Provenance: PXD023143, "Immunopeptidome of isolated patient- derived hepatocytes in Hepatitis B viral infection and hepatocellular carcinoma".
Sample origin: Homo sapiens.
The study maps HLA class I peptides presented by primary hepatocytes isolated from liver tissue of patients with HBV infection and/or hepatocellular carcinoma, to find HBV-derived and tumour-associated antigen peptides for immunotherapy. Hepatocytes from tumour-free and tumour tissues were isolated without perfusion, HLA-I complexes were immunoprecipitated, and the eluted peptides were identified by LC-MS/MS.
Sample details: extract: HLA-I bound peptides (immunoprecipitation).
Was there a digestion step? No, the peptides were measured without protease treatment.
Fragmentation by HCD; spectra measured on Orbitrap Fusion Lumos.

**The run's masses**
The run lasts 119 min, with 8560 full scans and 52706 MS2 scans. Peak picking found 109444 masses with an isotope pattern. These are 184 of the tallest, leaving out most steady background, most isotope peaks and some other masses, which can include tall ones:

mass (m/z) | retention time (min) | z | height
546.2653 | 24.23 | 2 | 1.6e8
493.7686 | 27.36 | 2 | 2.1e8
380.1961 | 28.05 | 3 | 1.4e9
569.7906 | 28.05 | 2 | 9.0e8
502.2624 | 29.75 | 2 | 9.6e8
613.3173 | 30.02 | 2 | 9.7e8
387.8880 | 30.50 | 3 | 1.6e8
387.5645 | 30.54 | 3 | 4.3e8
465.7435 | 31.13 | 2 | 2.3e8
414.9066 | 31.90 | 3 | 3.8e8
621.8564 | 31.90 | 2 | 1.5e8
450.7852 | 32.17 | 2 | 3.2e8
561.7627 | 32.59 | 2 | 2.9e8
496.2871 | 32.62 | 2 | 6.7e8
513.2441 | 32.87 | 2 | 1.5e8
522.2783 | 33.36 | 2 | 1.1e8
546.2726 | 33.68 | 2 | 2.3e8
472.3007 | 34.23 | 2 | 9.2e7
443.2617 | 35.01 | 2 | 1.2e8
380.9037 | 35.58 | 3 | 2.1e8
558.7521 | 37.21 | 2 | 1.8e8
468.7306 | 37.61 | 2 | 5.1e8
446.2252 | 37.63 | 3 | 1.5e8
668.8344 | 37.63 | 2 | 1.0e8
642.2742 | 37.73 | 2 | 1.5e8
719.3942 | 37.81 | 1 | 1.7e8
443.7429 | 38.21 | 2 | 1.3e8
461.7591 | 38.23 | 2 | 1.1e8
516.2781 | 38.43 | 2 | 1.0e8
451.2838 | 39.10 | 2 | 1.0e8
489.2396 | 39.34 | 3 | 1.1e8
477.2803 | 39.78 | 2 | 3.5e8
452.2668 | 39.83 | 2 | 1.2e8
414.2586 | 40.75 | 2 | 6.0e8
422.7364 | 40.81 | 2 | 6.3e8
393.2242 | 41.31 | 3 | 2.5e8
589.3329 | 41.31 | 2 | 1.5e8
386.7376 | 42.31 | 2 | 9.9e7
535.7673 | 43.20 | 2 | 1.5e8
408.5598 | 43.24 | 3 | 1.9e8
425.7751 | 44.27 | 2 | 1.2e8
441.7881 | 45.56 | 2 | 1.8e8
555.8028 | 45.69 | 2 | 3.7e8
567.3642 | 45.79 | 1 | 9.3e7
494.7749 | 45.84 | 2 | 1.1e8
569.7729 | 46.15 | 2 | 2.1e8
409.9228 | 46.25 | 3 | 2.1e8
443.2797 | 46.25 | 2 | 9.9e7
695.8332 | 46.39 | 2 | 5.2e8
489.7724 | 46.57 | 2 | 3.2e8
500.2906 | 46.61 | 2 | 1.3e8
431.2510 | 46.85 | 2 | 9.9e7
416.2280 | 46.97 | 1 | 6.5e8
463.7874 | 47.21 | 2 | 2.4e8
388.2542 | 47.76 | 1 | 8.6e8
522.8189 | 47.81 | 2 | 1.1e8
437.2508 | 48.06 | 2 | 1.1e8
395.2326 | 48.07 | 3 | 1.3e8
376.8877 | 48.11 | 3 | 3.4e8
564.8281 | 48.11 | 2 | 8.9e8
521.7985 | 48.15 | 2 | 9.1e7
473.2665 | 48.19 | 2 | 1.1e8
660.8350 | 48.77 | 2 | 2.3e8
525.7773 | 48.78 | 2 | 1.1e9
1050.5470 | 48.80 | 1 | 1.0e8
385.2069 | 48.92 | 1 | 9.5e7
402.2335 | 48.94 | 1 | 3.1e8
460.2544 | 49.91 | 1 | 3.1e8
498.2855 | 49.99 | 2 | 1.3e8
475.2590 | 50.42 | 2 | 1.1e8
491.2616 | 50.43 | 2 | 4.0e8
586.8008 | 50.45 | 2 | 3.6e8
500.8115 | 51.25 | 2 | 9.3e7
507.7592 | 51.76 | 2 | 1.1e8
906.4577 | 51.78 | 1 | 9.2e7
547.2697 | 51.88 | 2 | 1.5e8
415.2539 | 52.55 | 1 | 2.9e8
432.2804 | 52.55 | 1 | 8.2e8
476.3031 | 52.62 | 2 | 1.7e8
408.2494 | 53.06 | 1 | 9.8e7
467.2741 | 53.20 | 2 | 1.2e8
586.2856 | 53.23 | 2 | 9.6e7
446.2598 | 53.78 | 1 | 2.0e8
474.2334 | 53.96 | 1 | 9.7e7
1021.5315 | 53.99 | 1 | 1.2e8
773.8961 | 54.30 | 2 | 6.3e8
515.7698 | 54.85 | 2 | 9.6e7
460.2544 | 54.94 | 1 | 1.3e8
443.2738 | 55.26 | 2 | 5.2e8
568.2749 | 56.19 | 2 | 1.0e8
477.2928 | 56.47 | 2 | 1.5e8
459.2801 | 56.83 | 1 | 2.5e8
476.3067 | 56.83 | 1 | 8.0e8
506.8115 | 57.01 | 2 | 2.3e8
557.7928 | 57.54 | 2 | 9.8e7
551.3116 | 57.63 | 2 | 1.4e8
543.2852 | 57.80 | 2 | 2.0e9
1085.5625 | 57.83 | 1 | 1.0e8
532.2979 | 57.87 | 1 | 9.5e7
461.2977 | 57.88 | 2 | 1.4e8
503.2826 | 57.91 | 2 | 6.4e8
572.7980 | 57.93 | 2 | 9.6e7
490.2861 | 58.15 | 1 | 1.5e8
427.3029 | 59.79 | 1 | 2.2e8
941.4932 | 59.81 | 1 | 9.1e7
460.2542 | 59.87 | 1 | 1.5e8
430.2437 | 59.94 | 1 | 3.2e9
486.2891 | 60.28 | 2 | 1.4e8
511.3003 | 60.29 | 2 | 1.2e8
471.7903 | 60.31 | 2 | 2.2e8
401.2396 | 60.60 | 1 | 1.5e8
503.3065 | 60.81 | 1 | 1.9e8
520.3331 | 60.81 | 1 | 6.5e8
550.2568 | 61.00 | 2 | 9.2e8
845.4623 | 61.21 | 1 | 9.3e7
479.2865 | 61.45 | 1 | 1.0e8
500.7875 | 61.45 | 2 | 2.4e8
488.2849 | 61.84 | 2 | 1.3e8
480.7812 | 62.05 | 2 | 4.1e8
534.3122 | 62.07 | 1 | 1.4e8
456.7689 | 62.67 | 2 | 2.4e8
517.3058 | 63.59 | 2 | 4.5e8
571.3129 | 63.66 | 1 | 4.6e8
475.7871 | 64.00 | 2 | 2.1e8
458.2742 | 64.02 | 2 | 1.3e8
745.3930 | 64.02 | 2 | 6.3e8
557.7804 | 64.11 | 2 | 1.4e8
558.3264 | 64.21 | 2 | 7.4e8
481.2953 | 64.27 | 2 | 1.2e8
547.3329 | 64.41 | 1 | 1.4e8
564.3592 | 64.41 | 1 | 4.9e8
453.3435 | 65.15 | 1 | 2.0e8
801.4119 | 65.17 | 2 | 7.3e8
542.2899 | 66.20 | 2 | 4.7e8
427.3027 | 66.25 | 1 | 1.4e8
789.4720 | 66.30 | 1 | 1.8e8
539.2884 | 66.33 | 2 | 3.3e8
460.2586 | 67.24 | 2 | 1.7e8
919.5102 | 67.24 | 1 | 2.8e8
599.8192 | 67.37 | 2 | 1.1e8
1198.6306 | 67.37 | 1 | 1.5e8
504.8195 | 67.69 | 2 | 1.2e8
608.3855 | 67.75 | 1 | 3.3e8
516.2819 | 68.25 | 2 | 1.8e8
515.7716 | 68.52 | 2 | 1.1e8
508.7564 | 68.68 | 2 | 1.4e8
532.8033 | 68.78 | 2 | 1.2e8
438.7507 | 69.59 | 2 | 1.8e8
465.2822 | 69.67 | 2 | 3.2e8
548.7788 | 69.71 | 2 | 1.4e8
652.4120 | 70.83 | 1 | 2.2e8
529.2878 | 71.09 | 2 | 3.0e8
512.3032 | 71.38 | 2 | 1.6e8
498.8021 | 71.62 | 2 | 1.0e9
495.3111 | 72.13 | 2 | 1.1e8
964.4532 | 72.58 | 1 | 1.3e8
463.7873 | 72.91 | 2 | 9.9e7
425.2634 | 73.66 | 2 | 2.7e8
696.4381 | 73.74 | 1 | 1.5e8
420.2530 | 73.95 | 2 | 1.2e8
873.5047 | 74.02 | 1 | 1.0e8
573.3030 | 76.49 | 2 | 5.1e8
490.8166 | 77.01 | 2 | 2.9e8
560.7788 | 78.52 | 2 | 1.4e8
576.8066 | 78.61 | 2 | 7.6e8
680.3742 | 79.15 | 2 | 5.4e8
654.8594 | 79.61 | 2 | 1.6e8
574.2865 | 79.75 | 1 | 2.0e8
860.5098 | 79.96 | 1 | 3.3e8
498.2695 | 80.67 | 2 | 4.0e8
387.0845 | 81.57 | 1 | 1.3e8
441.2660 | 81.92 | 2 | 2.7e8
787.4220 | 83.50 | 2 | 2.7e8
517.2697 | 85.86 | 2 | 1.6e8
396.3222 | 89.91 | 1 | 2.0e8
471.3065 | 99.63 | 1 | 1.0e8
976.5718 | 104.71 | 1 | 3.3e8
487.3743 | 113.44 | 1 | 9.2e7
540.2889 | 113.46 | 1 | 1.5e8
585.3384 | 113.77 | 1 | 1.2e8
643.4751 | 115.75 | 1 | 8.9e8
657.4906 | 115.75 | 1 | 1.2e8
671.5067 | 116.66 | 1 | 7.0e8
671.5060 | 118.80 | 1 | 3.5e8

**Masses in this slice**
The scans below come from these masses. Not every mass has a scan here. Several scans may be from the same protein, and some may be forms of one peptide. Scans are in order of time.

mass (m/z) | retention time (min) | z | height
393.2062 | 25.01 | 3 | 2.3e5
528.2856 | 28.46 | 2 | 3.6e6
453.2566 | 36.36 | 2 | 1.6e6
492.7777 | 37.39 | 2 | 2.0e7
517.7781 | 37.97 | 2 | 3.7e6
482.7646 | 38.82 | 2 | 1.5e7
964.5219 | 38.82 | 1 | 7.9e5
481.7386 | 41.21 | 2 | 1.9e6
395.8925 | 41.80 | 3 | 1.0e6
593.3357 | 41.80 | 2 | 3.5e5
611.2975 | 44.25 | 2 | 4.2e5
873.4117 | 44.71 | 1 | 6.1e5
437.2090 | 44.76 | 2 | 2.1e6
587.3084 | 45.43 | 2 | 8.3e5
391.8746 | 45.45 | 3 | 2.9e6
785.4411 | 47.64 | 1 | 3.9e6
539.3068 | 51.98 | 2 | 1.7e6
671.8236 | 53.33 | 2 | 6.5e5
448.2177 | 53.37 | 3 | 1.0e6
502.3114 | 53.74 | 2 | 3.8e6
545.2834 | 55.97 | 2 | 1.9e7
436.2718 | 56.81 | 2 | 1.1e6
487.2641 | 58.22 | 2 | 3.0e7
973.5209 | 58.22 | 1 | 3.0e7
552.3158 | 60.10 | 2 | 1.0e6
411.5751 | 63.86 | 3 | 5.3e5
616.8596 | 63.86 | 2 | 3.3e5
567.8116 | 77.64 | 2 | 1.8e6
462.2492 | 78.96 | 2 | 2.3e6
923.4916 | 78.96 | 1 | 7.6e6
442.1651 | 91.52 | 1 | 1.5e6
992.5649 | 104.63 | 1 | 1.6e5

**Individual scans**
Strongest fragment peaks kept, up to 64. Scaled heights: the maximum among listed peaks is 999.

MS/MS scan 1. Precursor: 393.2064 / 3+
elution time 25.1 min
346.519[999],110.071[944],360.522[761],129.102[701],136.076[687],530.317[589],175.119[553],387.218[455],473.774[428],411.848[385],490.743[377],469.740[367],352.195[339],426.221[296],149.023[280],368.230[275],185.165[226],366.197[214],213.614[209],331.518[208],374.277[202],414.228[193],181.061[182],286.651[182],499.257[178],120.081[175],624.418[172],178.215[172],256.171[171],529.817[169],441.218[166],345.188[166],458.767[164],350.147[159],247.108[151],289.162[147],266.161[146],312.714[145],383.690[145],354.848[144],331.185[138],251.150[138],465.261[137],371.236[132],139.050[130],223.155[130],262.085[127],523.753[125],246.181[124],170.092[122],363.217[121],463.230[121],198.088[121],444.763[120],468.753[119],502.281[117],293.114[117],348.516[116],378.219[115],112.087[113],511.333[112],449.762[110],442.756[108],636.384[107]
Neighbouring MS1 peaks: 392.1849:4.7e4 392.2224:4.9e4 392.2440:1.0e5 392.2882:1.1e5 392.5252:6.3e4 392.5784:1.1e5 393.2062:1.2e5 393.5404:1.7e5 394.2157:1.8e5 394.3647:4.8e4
Suggested sequence: NM[+15.9949]YELHKKV, 0.99
From: Eukaryotic translation initiation factor 3 subunit F (EIF3F, O00303)
Assignments: y2 at 246.181 | y3 at 374.277 | y4 at 511.333 | y4^2 at 256.171 | y5 at 624.418 | y5^2 at 312.714 | y7^2 at 458.767 | b2 at 262.085 | y6-18^2 at 368.230 | y7-18^2 at 449.762 | b2-64 at 198.088 | Imm-H at 110.071 | Imm-Y at 136.076

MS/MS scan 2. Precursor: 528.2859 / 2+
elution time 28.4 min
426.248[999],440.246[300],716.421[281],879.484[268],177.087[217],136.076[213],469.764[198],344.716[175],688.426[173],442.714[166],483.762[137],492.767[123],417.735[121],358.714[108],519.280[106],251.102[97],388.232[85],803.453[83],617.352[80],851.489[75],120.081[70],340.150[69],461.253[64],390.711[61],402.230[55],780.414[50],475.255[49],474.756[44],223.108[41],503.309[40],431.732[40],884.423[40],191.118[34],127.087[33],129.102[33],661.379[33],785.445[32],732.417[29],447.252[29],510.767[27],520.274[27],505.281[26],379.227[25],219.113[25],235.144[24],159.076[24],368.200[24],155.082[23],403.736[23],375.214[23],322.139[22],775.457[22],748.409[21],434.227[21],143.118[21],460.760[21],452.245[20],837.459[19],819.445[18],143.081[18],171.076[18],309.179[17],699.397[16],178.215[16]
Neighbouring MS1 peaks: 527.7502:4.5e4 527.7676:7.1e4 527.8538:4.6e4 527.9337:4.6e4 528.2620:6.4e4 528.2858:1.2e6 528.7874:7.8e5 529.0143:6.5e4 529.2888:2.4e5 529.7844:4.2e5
Suggested sequence: FARKNVYSA, 0.99
From: Perilipin-2 (PLIN2, Q99541)
Assignments: y2 at 177.087 | y3 at 340.150 | y7 at 837.459 | b2 at 219.113 | b3 at 375.214 | b4 at 503.309 | b5 at 617.352 | b5^2 at 309.179 | b6 at 716.421 | b6^2 at 358.714 | b7 at 879.484 | b7^2 at 440.246 | b8^2 at 483.762 | y2-18 at 159.076 | y3-18 at 322.139 | y7-18 at 819.445 | b6-17 at 699.397 | b7-17^2 at 431.732 | b8-18^2 at 474.756 | a2 at 191.118 | a6 at 688.426 | a7 at 851.489 | parent-18^2 at 519.280 | int YS-28 at 223.108 | int YS at 251.102 | Imm-F at 120.081 | Imm-Y at 136.076 | b8-18^2 isotope at 475.255

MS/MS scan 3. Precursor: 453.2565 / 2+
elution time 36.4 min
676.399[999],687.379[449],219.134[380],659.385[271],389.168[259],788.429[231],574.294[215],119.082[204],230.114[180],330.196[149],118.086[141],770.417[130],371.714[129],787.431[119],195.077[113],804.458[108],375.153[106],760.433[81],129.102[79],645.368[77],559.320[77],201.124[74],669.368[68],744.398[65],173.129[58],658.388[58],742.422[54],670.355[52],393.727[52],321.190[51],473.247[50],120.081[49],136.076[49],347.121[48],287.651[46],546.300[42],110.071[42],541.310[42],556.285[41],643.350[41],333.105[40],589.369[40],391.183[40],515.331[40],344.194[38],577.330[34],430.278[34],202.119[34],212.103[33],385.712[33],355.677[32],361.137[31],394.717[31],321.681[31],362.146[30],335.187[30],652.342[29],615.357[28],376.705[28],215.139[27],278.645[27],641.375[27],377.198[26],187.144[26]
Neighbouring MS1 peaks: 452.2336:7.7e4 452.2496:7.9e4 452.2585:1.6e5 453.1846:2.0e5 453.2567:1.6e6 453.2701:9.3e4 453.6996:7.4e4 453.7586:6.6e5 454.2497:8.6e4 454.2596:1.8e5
Suggested sequence: TQSRTITV, 0.99
From: Neuroblast differentiation-associated protein AHNAK (AHNAK, Q09666)
Assignments: y1 at 118.086 | y2 at 219.134 | y5 at 589.369 | y6 at 676.399 | y7 at 804.458 | b2 at 230.114 | b4 at 473.247 | b5 at 574.294 | b5^2 at 287.651 | b6 at 687.379 | b6^2 at 344.194 | b7 at 788.429 | b7^2 at 394.717 | y2-18 at 201.124 | y6-18 at 658.388 | y7-17 at 787.431 | y7-18^2 at 393.727 | b2-18 at 212.103 | b5-18 at 556.285 | b5-18^2 at 278.645 | b6-18 at 669.368 | b6-17 at 670.355 | b6-18^2 at 335.187 | b7-18 at 770.417 | b7-18^2 at 385.712 | a2 at 202.119 | a5 at 546.300 | a6 at 659.385 | a7 at 760.433 | int TI-28 at 187.144 | int TI at 215.139

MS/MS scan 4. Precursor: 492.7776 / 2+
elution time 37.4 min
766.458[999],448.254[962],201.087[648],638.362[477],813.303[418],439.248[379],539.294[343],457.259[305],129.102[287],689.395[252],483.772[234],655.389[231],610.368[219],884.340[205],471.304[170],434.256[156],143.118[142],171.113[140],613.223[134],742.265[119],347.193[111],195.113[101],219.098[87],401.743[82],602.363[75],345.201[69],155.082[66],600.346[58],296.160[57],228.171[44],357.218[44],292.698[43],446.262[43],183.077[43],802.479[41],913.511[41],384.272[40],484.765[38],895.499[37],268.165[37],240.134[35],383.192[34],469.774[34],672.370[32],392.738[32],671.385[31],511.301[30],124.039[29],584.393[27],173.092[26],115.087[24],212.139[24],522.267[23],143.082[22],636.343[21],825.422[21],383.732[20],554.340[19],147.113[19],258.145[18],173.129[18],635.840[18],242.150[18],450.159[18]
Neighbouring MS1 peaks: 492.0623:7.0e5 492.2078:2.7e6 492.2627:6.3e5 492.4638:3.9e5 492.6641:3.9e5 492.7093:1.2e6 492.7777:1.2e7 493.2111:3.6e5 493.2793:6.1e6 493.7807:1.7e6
Suggested sequence: [-17.0265]-QALSRVKEA, 0.99
From: Perilipin-2 (PLIN2, Q99541)
Assignments: y2 at 219.098 | y3 at 347.193 | y4 at 446.262 | y5 at 602.363 | y6 at 689.395 | y6^2 at 345.201 | y7 at 802.479 | y7^2 at 401.743 | b2 at 183.077 | b3 at 296.160 | b4 at 383.192 | b5 at 539.294 | b6 at 638.362 | b7 at 766.458 | b7^2 at 383.732 | b8 at 895.499 | b8^2 at 448.254 | y2-18 at 201.087 | y6-18 at 671.385 | y6-17 at 672.370 | y7-18^2 at 392.738 | b5-17 at 522.267 | b8-18^2 at 439.248 | a2 at 155.082 | a3 at 268.165 | a5 at 511.301 | a6 at 610.368 | parent-18^2 at 483.772 | int VK at 228.171 | int KE-18 at 240.134 | int KE at 258.145 | int RVK at 384.272 | int SRVK at 471.304

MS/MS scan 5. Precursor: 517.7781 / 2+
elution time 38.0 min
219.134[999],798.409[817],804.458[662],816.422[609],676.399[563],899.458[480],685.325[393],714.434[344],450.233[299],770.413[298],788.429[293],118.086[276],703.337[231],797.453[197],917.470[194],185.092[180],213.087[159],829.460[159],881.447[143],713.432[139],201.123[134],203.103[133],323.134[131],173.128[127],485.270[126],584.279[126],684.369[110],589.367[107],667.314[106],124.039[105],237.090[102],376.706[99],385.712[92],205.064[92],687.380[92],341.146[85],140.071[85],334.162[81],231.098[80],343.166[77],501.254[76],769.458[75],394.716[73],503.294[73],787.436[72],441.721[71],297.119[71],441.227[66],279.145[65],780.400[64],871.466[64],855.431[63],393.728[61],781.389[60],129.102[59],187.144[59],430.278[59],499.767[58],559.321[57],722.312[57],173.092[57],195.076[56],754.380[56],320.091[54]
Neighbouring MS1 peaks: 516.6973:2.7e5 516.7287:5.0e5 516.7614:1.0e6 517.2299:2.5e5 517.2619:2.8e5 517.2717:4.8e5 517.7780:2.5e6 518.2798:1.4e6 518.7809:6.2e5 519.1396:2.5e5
Against scan 3, this peptide measures about 129.04 Da heavier. Recurring here: scan 3's y1, y2, y5, y6 and y7. Moved by the same mass: that scan's b5 to 703.337 (b6 here), b6 to 816.422 (b7 here), b7 to 917.470 (b8 here).
Suggested sequence: ETQSRTITV, 0.99
From: Neuroblast differentiation-associated protein AHNAK (AHNAK, Q09666)
Assignments: y1 at 118.086 | y2 at 219.134 | y5 at 589.367 | y6 at 676.399 | y7 at 804.458 | b2 at 231.098 | b6 at 703.337 | b7 at 816.422 | b8 at 917.470 | y2-18 at 201.123 | y7-17 at 787.436 | y7-18^2 at 393.728 | b2-18 at 213.087 | b3-18 at 341.146 | b5-18 at 584.279 | b6-18 at 685.325 | b6-18^2 at 343.166 | b7-18 at 798.409 | b8-18 at 899.458 | b8-18^2 at 450.233 | a2 at 203.103 | a7 at 788.429

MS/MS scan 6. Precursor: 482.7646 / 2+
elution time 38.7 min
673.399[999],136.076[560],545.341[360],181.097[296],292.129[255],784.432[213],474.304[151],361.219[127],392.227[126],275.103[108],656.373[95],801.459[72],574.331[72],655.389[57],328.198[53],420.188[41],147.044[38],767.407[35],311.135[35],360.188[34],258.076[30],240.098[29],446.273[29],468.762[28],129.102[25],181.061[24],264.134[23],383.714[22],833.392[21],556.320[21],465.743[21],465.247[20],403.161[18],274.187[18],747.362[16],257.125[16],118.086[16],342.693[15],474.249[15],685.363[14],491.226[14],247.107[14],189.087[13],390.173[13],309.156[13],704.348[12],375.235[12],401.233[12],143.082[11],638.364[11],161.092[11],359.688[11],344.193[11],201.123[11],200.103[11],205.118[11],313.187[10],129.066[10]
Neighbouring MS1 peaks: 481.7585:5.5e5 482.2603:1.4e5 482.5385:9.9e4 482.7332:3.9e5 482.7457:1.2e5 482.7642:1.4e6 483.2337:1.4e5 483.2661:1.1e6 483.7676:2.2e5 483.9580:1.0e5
Suggested sequence: YQQALSRV, 0.99
From: Perilipin-2 (PLIN2, Q99541)
Assignments: y1 at 118.086 | y2 at 274.187 | y3 at 361.219 | y4 at 474.304 | y5 at 545.341 | y6 at 673.399 | y7 at 801.459 | y7^2 at 401.233 | b2 at 292.129 | b3 at 420.188 | b4 at 491.226 | y3-17 at 344.193 | y6-18 at 655.389 | y6-17 at 656.373 | y6-18^2 at 328.198 | y7-17 at 784.432 | y7-18^2 at 392.227 | b2-17 at 275.103 | b3-17 at 403.161 | a2 at 264.134 | parent-17^2 at 474.249 | int QA at 200.103 | int LS at 201.123 | int QQ at 257.125 | int QAL at 313.187 | Imm-Y at 136.076

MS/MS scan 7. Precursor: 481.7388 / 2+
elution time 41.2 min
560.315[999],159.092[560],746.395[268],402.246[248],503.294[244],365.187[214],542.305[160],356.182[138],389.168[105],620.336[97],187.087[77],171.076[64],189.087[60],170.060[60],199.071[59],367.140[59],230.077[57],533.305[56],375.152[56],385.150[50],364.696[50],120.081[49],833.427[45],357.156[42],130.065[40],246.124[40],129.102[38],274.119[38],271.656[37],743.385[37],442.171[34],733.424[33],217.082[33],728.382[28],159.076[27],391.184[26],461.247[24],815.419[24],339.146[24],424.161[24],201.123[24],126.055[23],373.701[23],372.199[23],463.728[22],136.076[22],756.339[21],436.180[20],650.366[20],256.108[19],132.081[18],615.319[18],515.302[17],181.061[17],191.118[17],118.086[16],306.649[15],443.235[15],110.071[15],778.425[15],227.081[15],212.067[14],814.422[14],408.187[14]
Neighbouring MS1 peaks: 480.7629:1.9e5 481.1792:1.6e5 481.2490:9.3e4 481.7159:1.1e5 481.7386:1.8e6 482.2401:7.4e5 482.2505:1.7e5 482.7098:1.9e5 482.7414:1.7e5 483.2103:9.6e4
Suggested sequence: ESWGTGRAV, 0.99
From: Large ribosomal subunit protein uL4 (RPL4, P36578)
Assignments: y1 at 118.086 | y4 at 402.246 | y5 at 503.294 | y6 at 560.315 | y7 at 746.395 | y7^2 at 373.701 | y8 at 833.427 | b2 at 217.082 | y6-18 at 542.305 | y6-18^2 at 271.656 | y7-18 at 728.382 | y7-18^2 at 364.696 | y7-17^2 at 365.187 | y8-18 at 815.419 | b2-18 at 199.071 | b3-18 at 385.150 | b4-18 at 442.171 | b7-18 at 756.339 | a2 at 189.087 | int GT at 159.076 | int SW-28 at 246.124 | int SW-18 at 256.108 | int SW at 274.119 | int GTGR at 372.199 | Imm-W at 159.092

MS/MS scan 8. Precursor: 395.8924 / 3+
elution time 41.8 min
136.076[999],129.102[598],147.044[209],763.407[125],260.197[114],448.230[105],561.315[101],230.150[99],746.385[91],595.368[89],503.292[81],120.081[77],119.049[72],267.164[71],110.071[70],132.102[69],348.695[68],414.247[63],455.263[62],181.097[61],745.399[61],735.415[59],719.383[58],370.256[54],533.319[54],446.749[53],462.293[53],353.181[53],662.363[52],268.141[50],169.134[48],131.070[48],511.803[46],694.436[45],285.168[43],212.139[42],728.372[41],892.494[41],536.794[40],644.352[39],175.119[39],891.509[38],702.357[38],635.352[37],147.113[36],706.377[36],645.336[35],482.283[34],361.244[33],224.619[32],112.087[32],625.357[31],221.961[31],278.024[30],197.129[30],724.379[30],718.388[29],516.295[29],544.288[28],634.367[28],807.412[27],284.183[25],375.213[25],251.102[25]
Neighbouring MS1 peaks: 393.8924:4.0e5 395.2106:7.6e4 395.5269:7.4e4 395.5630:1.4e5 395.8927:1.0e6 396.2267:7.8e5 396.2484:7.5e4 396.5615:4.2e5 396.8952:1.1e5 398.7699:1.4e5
Suggested sequence: YQRIYTTKI, 0.99
From: Neuroblast differentiation-associated protein AHNAK (AHNAK, Q09666)
Assignments: y1 at 132.102 | y2 at 260.197 | y3 at 361.244 | y4 at 462.293 | y5 at 625.357 | y8^2 at 511.803 | b3 at 448.230 | b3^2 at 224.619 | b4 at 561.315 | b5 at 724.379 | y8-17^2 at 503.292 | b4-17 at 544.288 | b6-18 at 807.412 | a4 at 533.319 | Imm-R-17 at 112.087 | Imm-Y at 136.076

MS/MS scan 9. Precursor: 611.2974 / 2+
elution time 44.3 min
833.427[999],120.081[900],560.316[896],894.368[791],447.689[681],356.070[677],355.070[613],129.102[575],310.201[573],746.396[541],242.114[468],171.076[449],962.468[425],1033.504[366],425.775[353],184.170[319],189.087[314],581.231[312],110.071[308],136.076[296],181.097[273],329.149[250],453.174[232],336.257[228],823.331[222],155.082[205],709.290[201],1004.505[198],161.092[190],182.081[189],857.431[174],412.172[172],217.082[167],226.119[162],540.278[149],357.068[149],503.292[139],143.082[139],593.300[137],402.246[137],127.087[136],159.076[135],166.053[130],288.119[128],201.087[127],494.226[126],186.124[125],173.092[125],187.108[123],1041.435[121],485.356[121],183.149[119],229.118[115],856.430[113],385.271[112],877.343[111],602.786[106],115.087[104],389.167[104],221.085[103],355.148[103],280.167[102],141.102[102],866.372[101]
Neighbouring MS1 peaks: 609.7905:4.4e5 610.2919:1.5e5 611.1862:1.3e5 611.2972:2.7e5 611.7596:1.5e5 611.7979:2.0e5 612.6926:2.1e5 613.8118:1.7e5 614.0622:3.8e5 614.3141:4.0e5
Relative to scan 7, this peptide measures about 259.12 Da heavier. The peaks in common include that scan's y4, y5, y6, y7 and y8.
Suggested sequence: TSAESWGTGRAV, 0.99
From: Large ribosomal subunit protein uL4 (RPL4, P36578)
Assignments: y4 at 402.246 | y5 at 503.292 | y6 at 560.316 | y7 at 746.396 | y8 at 833.427 | y9 at 962.468 | y10 at 1033.504 | b2 at 189.087 | b4 at 389.167 | b2-18 at 171.076 | b3-18 at 242.114 | a2 at 161.092 | parent-17^2 at 602.786 | int SAE at 288.119
Probable co-eluting peptide: HDEAQQNAFY [z=2] - y1 at 182.081 | y2 at 329.149 | b4 at 453.174 | b5 at 581.231 | b6 at 709.290 | b7 at 823.331 | b8 at 894.368 | b9 at 1041.435

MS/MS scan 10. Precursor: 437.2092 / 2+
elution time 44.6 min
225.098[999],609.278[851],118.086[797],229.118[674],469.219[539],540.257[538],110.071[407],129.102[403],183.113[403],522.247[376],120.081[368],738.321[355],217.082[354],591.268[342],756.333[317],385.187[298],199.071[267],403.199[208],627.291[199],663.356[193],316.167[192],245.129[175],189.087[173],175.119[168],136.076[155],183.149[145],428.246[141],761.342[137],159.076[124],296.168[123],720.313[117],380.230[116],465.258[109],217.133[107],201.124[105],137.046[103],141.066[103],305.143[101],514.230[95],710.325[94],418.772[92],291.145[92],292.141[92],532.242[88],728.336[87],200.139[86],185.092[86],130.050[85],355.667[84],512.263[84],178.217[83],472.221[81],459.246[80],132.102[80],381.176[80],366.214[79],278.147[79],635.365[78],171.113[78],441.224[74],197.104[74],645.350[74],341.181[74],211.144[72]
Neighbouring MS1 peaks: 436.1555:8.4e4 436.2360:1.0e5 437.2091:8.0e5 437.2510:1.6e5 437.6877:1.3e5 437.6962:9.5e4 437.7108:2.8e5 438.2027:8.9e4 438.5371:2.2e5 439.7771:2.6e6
Suggested sequence: HSPFASEV, 0.98
From: Trinucleotide repeat-containing gene 18 protein (TNRC18, O15417)
Assignments: y1 at 118.086 | b2 at 225.098 | b4 at 469.219 | b5 at 540.257 | b6 at 627.291 | b7 at 756.333 | y2-18 at 229.118 | b5-18 at 522.247 | b6-18 at 609.278 | b6-18^2 at 305.143 | b7-18 at 738.321 | a2 at 197.104 | a4 at 441.224 | a5 at 512.263 | a7 at 728.336 | int AS-18 at 141.066 | int AS at 159.076 | int SP at 185.092 | int SE-28 at 189.087 | int SE-18 at 199.071 | int SE at 217.082 | int PF-28 at 217.133 | int PF at 245.129 | int PFA at 316.167 | int SPFA at 403.199 | int PFASE at 532.242 | Imm-H at 110.071 | Imm-F at 120.081

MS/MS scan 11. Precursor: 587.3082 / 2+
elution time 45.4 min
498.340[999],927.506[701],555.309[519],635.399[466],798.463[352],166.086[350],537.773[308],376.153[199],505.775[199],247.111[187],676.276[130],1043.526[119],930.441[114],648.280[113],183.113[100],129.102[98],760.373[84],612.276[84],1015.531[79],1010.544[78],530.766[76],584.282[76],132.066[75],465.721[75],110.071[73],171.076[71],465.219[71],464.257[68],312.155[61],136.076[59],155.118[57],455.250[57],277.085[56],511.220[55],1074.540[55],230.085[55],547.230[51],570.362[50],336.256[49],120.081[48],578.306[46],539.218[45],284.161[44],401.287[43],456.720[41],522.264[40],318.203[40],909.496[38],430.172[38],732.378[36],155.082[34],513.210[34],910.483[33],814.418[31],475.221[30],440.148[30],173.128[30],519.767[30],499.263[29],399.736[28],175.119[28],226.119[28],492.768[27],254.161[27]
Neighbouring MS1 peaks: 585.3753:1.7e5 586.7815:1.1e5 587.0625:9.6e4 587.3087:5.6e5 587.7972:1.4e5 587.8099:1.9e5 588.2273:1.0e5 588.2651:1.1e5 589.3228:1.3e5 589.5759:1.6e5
Suggested sequence: VM[+15.9949]EYHPRII, 0.99
From: Cyclin-H (CCNH, P51946)
Assignments: y3 at 401.287 | y4 at 498.340 | y5 at 635.399 | y5^2 at 318.203 | y6 at 798.463 | y6^2 at 399.736 | y7 at 927.506 | y7^2 at 464.257 | y8 at 1074.540 | y8^2 at 537.773 | b2 at 247.111 | b3 at 376.153 | b4 at 539.218 | b5 at 676.276 | b7^2 at 465.219 | y7-18 at 909.496 | y7-17 at 910.483 | y7-18^2 at 455.250 | y8-64 at 1010.544 | y8-64^2 at 505.775 | b2-64 at 183.113 | b3-64 at 312.155 | b4-64 at 475.221 | b5-64 at 612.276 | a4 at 511.220 | a5 at 648.280 | parent-64^2 at 555.309 | parent-18^2 at 578.306 | int PR at 254.161 | int M[+15.9949]E at 277.085 | int EYH at 430.172 | int M[+15.9949]EY at 440.148 | Imm-H at 110.071 | Imm-Y at 136.076 | b7^2 isotope at 465.721

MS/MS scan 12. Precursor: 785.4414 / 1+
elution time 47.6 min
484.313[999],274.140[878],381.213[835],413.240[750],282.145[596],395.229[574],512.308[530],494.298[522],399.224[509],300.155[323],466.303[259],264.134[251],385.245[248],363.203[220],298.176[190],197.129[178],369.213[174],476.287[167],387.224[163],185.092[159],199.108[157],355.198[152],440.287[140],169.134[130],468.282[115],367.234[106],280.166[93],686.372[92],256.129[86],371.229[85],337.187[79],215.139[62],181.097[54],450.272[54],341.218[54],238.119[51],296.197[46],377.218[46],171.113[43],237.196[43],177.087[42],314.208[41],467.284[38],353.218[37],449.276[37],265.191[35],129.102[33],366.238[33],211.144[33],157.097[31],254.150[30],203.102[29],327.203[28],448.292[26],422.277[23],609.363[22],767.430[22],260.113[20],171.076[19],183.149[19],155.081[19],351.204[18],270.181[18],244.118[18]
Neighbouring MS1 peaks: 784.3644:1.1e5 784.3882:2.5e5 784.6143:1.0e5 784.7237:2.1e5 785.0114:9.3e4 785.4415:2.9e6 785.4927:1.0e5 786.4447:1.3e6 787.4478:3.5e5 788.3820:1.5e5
Suggested sequence: VPTTLPSA, 0.95
From: Microphthalmia-associated transcription factor (MITF, O75030)
Assignments: y2 at 177.087 | y3 at 274.140 | y4 at 387.224 | y7 at 686.372 | b2 at 197.129 | b3 at 298.176 | b4 at 399.224 | b5 at 512.308 | b6 at 609.363 | y3-18 at 256.129 | y4-18 at 369.213 | b4-18 at 381.213 | b5-18 at 494.298 | a2 at 169.134 | a3 at 270.181 | a4 at 371.229 | a5 at 484.313 | parent-18 at 767.430 | int PTT-18 at 282.145 | int PTT at 300.155 | int PTTL at 413.240

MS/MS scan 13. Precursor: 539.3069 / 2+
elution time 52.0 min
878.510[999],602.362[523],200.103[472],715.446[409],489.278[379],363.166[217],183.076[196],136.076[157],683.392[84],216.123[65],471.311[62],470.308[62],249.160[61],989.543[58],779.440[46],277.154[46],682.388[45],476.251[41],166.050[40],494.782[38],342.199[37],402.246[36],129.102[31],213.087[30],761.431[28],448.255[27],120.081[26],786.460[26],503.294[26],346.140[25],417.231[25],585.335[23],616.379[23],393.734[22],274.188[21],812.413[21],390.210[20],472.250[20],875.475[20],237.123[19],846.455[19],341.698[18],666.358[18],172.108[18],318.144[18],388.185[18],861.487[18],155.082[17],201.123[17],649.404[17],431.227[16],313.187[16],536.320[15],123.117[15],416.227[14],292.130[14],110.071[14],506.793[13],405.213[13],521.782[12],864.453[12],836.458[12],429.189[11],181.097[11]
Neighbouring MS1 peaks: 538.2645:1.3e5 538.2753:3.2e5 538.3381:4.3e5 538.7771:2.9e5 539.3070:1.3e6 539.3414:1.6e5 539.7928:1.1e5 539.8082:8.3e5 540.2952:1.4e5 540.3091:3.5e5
Suggested sequence: AQYLISQRV, 0.99
From: RNA-binding protein Nova-2 (NOVA2, Q9UNW9)
Assignments: y2 at 274.188 | y3 at 402.246 | y4 at 489.278 | y5 at 602.362 | y6 at 715.446 | y7 at 878.510 | b2 at 200.103 | b3 at 363.166 | b4 at 476.251 | y4-17 at 472.250 | y5-17 at 585.335 | y7-17 at 861.487 | y8-17 at 989.543 | y8-18^2 at 494.782 | b2-17 at 183.076 | b3-17 at 346.140 | a2 at 172.108 | a4 at 448.255 | int IS at 201.123 | int YL-28 at 249.160 | int YL at 277.154 | int QY at 292.130 | int QYL at 405.213 | Imm-Y at 136.076

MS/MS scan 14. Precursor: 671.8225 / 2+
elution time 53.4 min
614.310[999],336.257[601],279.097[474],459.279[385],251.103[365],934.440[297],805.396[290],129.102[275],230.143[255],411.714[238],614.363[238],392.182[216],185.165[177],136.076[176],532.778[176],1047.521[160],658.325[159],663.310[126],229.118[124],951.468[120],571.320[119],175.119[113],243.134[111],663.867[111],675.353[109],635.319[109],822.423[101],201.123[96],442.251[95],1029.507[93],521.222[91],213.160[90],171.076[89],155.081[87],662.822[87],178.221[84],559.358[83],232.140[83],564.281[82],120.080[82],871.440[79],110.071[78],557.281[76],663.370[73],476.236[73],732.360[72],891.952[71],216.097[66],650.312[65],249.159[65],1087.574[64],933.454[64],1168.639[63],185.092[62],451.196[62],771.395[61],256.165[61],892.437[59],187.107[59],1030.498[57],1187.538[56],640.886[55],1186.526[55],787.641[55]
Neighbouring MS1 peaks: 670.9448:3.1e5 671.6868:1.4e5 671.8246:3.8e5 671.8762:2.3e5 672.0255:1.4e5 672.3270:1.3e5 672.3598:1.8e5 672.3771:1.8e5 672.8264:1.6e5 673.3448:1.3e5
Suggested sequence: DYLEFTDARGR, 0.99
From: Zinc finger ZZ-type and EF-hand domain-containing protein 1 (ZZEF1, O43149)
Assignments: y1 at 175.119 | y2 at 232.140 | y4 at 459.279 | y6 at 675.353 | y7 at 822.423 | y7^2 at 411.714 | y8 at 951.468 | y8^2 at 476.236 | y9^2 at 532.778 | y10^2 at 614.310 | b2 at 279.097 | b3 at 392.182 | b4 at 521.222 | y4-17 at 442.251 | y5-17 at 557.281 | y6-17 at 658.325 | y7-17 at 805.396 | y8-18 at 933.454 | y8-17 at 934.440 | y9-17 at 1047.521 | a2 at 251.103 | parent-18^2 at 662.822 | parent-17^2 at 663.310 | int LE at 243.134 | Imm-F at 120.080 | Imm-Y at 136.076

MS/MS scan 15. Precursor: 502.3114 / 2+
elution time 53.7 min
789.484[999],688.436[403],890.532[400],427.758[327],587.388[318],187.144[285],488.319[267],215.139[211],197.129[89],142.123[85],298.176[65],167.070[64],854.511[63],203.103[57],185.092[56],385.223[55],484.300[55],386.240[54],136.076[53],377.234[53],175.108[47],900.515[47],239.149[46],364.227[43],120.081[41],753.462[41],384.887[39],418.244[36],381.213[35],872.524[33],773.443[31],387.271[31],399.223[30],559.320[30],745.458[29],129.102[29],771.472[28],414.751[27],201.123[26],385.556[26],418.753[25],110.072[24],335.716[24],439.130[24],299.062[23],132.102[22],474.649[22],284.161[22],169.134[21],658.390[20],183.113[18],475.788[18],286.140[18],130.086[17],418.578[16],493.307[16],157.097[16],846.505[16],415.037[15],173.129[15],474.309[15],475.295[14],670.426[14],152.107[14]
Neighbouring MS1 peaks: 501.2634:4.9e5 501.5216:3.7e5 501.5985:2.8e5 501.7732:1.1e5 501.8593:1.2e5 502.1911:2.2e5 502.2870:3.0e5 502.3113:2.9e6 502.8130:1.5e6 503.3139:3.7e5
Suggested sequence: ITTTVTRVL, 0.99
From: Dedicator of cytokinesis protein 10 (DOCK10, Q96BY6)
Assignments: y1 at 132.102 | y3 at 387.271 | y4 at 488.319 | y5 at 587.388 | y6 at 688.436 | y7 at 789.484 | y8 at 890.532 | b2 at 215.139 | b8 at 872.524 | y6-18 at 670.426 | y6-18^2 at 335.716 | y7-18 at 771.472 | y7-18^2 at 386.240 | b2-18 at 197.129 | b3-18 at 298.176 | b4-18 at 399.223 | b8-18 at 854.511 | b8-18^2 at 427.758 | a2 at 187.144 | parent-18^2 at 493.307 | int TV-28 at 173.129 | int TT-28 at 175.108 | int TV-18 at 183.113 | int TT-18 at 185.092 | int TV at 201.123 | int TT at 203.103

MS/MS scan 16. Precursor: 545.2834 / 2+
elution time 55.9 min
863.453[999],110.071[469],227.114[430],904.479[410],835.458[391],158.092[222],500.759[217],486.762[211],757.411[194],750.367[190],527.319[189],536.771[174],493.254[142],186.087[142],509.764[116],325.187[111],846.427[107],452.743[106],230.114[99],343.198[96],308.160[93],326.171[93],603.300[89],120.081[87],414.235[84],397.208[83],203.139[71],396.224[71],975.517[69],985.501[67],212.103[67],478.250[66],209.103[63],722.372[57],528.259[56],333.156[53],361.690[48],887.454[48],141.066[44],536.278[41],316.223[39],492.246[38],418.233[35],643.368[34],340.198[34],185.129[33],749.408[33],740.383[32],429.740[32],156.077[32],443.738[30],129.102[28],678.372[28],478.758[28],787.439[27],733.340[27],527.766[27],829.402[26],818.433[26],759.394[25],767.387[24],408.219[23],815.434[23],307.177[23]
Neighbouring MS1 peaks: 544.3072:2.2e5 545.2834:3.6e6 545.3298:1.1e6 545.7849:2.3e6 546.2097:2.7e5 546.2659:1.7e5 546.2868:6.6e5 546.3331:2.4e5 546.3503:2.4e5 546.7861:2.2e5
Suggested sequence: NAFNRFLHA, 0.99
From: Vacuolar protein sorting-associated protein 28 homolog (VPS28, Q9UK41)
Assignments: y2 at 227.114 | y3 at 340.198 | y5 at 643.368 | y6 at 757.411 | y7 at 904.479 | y7^2 at 452.743 | y8 at 975.517 | b2 at 186.087 | b3 at 333.156 | b5 at 603.300 | b6 at 750.367 | b7 at 863.453 | b8^2 at 500.759 | y2-18 at 209.103 | y6-17 at 740.383 | y7-17 at 887.454 | b6-17 at 733.340 | b7-17 at 846.427 | b8-17^2 at 492.246 | a2 at 158.092 | a6 at 722.372 | a7 at 835.458 | parent-18^2 at 536.278 | parent-17^2 at 536.771 | Imm-H at 110.071 | Imm-F at 120.081

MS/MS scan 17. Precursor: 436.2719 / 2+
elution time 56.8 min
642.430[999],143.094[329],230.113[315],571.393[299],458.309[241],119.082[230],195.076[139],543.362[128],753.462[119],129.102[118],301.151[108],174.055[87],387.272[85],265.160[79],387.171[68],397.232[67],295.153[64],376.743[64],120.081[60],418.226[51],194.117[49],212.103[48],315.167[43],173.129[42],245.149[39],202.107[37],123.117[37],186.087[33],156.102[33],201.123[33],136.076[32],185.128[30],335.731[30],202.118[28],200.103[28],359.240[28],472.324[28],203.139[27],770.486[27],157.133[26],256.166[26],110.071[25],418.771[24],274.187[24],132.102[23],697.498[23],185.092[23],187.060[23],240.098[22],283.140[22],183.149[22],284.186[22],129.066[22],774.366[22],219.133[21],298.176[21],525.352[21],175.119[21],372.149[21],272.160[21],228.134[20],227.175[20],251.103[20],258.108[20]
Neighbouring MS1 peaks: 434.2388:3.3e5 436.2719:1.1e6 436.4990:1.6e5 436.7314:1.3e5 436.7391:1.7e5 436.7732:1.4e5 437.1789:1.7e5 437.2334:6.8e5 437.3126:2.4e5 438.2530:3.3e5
Suggested sequence: TQALALRV, 0.99
From: Lysosomal-trafficking regulator (LYST, Q99698)
Assignments: y2 at 274.187 | y3 at 387.272 | y4 at 458.309 | y5 at 571.393 | y6 at 642.430 | y7 at 770.486 | b2 at 230.113 | b3 at 301.151 | y7-17 at 753.462 | b2-18 at 212.103 | b3-18 at 283.140 | a2 at 202.118 | int AL-28 at 157.133 | int AL at 185.128 | int QA at 200.103 | int ALA at 256.166

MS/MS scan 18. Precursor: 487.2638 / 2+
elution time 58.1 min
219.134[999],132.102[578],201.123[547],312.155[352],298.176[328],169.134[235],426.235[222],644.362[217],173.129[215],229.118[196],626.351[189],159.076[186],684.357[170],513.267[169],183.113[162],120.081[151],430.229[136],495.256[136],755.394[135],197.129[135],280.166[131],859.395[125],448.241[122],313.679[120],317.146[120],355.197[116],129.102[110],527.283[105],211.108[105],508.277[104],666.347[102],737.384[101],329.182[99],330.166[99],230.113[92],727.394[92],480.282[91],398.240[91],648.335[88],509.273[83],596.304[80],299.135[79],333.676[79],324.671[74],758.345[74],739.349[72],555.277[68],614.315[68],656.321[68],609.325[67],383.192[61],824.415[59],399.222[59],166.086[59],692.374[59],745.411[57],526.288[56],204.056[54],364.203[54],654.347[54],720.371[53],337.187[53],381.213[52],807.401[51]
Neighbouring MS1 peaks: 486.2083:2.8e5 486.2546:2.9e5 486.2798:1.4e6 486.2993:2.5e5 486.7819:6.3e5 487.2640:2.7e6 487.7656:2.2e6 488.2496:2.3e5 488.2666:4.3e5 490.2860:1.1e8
Suggested sequence: EVTPVTGASL, 0.99
From: Double-stranded RNA-specific adenosine deaminase (ADAR, P55265)
Assignments: y1 at 132.102 | y2 at 219.134 | y5 at 448.241 | y7 at 644.362 | y8 at 745.411 | b2 at 229.118 | b3 at 330.166 | b5 at 526.288 | b7 at 684.357 | b8 at 755.394 | y4-18 at 329.182 | y5-18 at 430.229 | y7-18 at 626.351 | y8-18 at 727.394 | b2-18 at 211.108 | b3-18 at 312.155 | b5-18 at 508.277 | b6-18 at 609.325 | b7-18 at 666.347 | b8-18 at 737.384 | b9-18 at 824.415 | a2 at 201.123 | int TG at 159.076 | int PV-28 at 169.134 | int PV at 197.129 | int TGA at 230.113 | int VTP-18 at 280.166 | int VTP at 298.176 | int TGAS at 317.146 | int PVTG at 355.197 | int TPVT at 399.222 | int PVTGA at 426.235 | int PVTGAS at 513.267

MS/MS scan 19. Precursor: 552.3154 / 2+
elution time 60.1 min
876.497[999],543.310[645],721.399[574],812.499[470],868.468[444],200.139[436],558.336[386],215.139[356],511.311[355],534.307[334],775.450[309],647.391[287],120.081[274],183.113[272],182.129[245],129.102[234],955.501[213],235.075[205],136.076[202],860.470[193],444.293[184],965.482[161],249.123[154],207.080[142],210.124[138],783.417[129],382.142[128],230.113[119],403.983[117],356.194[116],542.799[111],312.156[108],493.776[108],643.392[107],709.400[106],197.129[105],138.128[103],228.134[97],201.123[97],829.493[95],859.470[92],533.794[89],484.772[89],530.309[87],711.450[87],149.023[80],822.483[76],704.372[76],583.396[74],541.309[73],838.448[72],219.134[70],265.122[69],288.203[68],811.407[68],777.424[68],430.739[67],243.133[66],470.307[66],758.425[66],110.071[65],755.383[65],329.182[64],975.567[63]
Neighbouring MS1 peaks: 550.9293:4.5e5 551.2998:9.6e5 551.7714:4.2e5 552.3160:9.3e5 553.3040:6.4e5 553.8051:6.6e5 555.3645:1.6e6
Suggested sequence: QVTQIRIM[+15.9949]V, 0.99
From: Zinc finger ZZ-type and EF-hand domain-containing protein 1 (ZZEF1, O43149)
Assignments: y2 at 265.122 | y4 at 534.307 | y5 at 647.391 | y6 at 775.450 | y7 at 876.497 | y8 at 975.567 | b2 at 228.134 | b3 at 329.182 | b8^2 at 493.776 | y2-64 at 201.123 | y4-64 at 470.307 | y5-64 at 583.396 | y6-64 at 711.450 | y6-17 at 758.425 | y7-64 at 812.499 | y7-17 at 859.470 | b2-18 at 210.124 | b3-17 at 312.156 | b6-17 at 709.400 | b7-17 at 822.483 | b8-18^2 at 484.772 | a2 at 200.139 | parent-18^2 at 543.310 | int IRIM[+15.9949] at 530.309
Probable co-eluting peptide: M[+15.9949]SFYNGVRI [z=2] - b2 at 235.075 | y2 at 288.203 | b3 at 382.142 | y4 at 444.293 | y5 at 558.336 | y6 at 721.399 | y7 at 868.468 | y8 at 955.501

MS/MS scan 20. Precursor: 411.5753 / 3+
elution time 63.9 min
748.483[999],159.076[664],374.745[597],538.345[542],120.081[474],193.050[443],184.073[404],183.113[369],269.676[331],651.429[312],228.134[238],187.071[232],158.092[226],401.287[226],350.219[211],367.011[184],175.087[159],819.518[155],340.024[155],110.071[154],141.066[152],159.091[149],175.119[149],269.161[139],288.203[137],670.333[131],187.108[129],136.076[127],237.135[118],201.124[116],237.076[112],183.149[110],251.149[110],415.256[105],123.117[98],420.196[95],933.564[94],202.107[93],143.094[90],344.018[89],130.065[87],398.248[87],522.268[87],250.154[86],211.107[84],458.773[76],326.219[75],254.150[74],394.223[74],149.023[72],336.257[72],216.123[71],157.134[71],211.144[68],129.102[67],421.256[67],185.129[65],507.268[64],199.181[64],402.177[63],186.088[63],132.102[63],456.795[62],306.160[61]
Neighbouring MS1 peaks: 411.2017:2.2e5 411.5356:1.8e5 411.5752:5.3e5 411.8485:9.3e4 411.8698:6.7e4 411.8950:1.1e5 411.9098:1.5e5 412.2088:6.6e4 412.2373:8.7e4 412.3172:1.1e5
Suggested sequence: DALNAPLHILR, 0.99
From: Zinc finger ZZ-type and EF-hand domain-containing protein 1 (ZZEF1, O43149)
Assignments: y1 at 175.119 | y2 at 288.203 | y3 at 401.287 | y4 at 538.345 | y4^2 at 269.676 | y5 at 651.429 | y5^2 at 326.219 | y6 at 748.483 | y6^2 at 374.745 | y7 at 819.518 | y8 at 933.564 | b2 at 187.071 | y1-17 at 158.092 | y8-17^2 at 458.773 | a2 at 159.076 | int AL-28 at 157.134 | int PL-28 at 183.149 | int AL at 185.129 | int NA at 186.088 | int PL at 211.144 | int LN at 228.134 | int LH at 251.149 | Imm-H at 110.071

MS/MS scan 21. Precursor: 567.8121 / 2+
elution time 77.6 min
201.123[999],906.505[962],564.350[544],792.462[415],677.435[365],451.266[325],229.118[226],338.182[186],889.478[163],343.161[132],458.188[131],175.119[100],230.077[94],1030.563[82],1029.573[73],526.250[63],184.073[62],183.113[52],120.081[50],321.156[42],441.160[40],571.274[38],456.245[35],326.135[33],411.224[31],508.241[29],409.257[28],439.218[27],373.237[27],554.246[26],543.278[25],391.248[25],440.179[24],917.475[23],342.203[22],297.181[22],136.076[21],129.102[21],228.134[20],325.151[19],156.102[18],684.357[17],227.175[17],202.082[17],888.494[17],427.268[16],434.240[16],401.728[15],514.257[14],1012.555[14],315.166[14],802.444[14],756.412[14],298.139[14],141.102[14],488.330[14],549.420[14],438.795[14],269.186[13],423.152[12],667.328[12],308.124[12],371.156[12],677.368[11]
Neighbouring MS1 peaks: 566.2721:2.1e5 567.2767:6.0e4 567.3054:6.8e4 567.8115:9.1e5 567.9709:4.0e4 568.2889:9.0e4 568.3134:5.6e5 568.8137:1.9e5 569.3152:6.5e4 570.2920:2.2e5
Suggested sequence: DLNDLLIYR, 0.99
From: Lysosomal-trafficking regulator (LYST, Q99698)
Assignments: y1 at 175.119 | y2 at 338.182 | y3 at 451.266 | y4 at 564.350 | y5 at 677.435 | y6 at 792.462 | y7 at 906.505 | b2 at 229.118 | b3 at 343.161 | b4 at 458.188 | b5 at 571.274 | b6 at 684.357 | y2-17 at 321.156 | y3-17 at 434.240 | y7-18 at 888.494 | y7-17 at 889.478 | b3-18 at 325.151 | b3-17 at 326.135 | b4-18 at 440.179 | b4-17 at 441.160 | b5-17 at 554.246 | b6-17 at 667.328 | a2 at 201.123 | a3 at 315.166 | a5 at 543.278 | int ND-28 at 202.082 | int LL at 227.175 | int LN at 228.134 | int ND at 230.077 | int DLL at 342.203 | int LNDL at 456.245 | Imm-Y at 136.076

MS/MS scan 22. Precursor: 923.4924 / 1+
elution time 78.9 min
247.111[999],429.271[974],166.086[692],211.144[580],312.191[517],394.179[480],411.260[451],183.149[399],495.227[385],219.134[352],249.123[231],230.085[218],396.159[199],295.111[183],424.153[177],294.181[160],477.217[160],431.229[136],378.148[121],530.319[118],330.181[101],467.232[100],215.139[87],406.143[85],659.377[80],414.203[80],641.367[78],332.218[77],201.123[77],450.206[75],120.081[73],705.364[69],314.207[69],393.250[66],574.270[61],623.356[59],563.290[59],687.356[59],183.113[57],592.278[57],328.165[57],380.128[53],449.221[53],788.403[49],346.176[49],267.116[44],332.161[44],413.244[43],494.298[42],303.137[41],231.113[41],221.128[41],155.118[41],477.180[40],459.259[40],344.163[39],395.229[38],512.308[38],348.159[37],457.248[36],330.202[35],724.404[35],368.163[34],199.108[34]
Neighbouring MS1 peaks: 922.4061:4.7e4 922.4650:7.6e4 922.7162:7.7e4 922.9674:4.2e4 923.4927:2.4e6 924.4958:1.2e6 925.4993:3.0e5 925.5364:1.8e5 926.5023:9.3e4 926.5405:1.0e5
Suggested sequence: VM[+15.9949]FTPLTV, 0.99
From: Eukaryotic translation initiation factor 3 subunit F (EIF3F, O00303)
Assignments: y2 at 219.134 | y3 at 332.218 | y4 at 429.271 | y5 at 530.319 | b2 at 247.111 | b3 at 394.179 | b4 at 495.227 | b5 at 592.278 | b6 at 705.364 | y2-18 at 201.123 | y3-18 at 314.207 | y4-18 at 411.260 | y5-18 at 512.308 | y6-18 at 659.377 | b2-64 at 183.113 | b3-64 at 330.181 | b4-64 at 431.229 | b4-18 at 477.217 | b5-18 at 574.270 | b6-64 at 641.367 | b6-18 at 687.356 | b7-18 at 788.403 | a4 at 467.232 | int PL-28 at 183.149 | int TP at 199.108 | int PL at 211.144 | int LT at 215.139 | int FT-28 at 221.128 | int FT-18 at 231.113 | int FT at 249.123 | int M[+15.9949]F-28 at 267.116 | int TPL-18 at 294.181 | int M[+15.9949]F at 295.111 | int TPL at 312.191 | int FTP-18 at 328.165 | int FTP at 346.176 | int M[+15.9949]FT-18 at 378.148 | int M[+15.9949]FT at 396.159 | int FTPL at 459.259 | Imm-F at 120.081

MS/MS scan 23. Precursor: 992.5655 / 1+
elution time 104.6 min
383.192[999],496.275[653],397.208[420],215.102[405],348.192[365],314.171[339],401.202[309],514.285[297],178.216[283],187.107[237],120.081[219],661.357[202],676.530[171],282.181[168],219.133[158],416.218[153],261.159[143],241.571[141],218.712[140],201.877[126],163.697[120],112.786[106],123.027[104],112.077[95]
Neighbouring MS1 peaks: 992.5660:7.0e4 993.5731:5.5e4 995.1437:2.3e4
Suggested sequence: DVVSLFITV, 0.95
From: Vacuolar protein sorting-associated protein 28 homolog (VPS28, Q9UK41)
Assignments: y2 at 219.133 | b2 at 215.102 | b3 at 314.171 | b4 at 401.202 | b5 at 514.285 | b6 at 661.357 | b4-18 at 383.192 | b5-18 at 496.275 | a2 at 187.107 | int LF at 261.159 | int SLF at 348.192 | Imm-F at 120.081

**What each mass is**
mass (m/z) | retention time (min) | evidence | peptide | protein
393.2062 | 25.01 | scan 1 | NM[+15.9949]YELHKKV | EIF3F
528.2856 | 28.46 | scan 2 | FARKNVYSA | PLIN2
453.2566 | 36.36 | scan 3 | TQSRTITV | AHNAK
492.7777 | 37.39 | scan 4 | [-17.0265]-QALSRVKEA | PLIN2
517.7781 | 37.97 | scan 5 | ETQSRTITV | AHNAK
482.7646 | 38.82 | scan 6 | YQQALSRV | PLIN2
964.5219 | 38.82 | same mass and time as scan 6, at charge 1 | YQQALSRV | PLIN2
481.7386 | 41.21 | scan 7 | ESWGTGRAV | RPL4
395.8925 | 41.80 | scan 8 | YQRIYTTKI | AHNAK
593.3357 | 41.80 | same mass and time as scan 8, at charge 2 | YQRIYTTKI | AHNAK
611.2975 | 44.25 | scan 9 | TSAESWGTGRAV | RPL4
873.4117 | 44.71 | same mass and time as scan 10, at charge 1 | HSPFASEV | TNRC18
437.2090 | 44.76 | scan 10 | HSPFASEV | TNRC18
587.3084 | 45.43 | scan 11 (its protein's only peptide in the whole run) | VM[+15.9949]EYHPRII | CCNH (rests on one peptide)
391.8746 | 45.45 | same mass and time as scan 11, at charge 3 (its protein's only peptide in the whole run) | VM[+15.9949]EYHPRII | CCNH (rests on one peptide)
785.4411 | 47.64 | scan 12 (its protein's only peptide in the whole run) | VPTTLPSA | MITF (rests on one peptide)
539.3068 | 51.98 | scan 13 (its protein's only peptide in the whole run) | AQYLISQRV | NOVA2 (rests on one peptide)
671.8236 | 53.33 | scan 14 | DYLEFTDARGR | ZZEF1
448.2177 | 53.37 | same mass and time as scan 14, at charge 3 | DYLEFTDARGR | ZZEF1
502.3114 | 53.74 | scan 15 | ITTTVTRVL | DOCK10
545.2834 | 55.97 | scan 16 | NAFNRFLHA | VPS28
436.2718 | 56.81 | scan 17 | TQALALRV | LYST
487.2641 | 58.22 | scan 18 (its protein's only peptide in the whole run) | EVTPVTGASL | ADAR (rests on one peptide)
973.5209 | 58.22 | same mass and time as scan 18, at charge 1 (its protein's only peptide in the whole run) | EVTPVTGASL | ADAR (rests on one peptide)
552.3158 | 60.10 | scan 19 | QVTQIRIM[+15.9949]V | ZZEF1
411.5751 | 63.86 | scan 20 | DALNAPLHILR | ZZEF1
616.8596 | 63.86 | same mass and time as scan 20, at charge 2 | DALNAPLHILR | ZZEF1
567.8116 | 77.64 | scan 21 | DLNDLLIYR | LYST
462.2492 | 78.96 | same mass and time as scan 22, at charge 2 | VM[+15.9949]FTPLTV | EIF3F
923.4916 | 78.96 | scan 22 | VM[+15.9949]FTPLTV | EIF3F
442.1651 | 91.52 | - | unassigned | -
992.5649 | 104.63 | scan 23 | DVVSLFITV | VPS28

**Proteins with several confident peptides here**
- Scans 1 and 22: 2 peptides of Eukaryotic translation initiation factor 3 subunit F (EIF3F, O00303). These scans cover residues 155-163 and 230-237 of its 357 residues.
- Scans 2, 4 and 6: 3 peptides of Perilipin-2 (PLIN2, Q99541). These scans cover residues 232-242 and 262-270 of its 437 residues.
- Scans 3, 5 and 8: 3 peptides of Neuroblast differentiation-associated protein AHNAK (AHNAK, Q09666). These scans cover residues 121-129 and 145-153 of its 5890 residues.
- Scans 7 and 9: 2 peptides of Large ribosomal subunit protein uL4 (RPL4, P36578). These scans cover residues 62-73 of its 427 residues.
- Scans 14, 19 and 20: 3 peptides of Zinc finger ZZ-type and EF-hand domain-containing protein 1 (ZZEF1, O43149). These scans cover residues 581-589, 1136-1146 and 2472-2482 of its 2961 residues.
- Scans 16 and 23: 2 peptides of Vacuolar protein sorting-associated protein 28 homolog (VPS28, Q9UK41). These scans cover residues 131-139 and 213-221 of its 221 residues.
- Scans 17 and 21: 2 peptides of Lysosomal-trafficking regulator (LYST, Q99698). These scans cover residues 1830-1837 and 3179-3187 of its 3801 residues.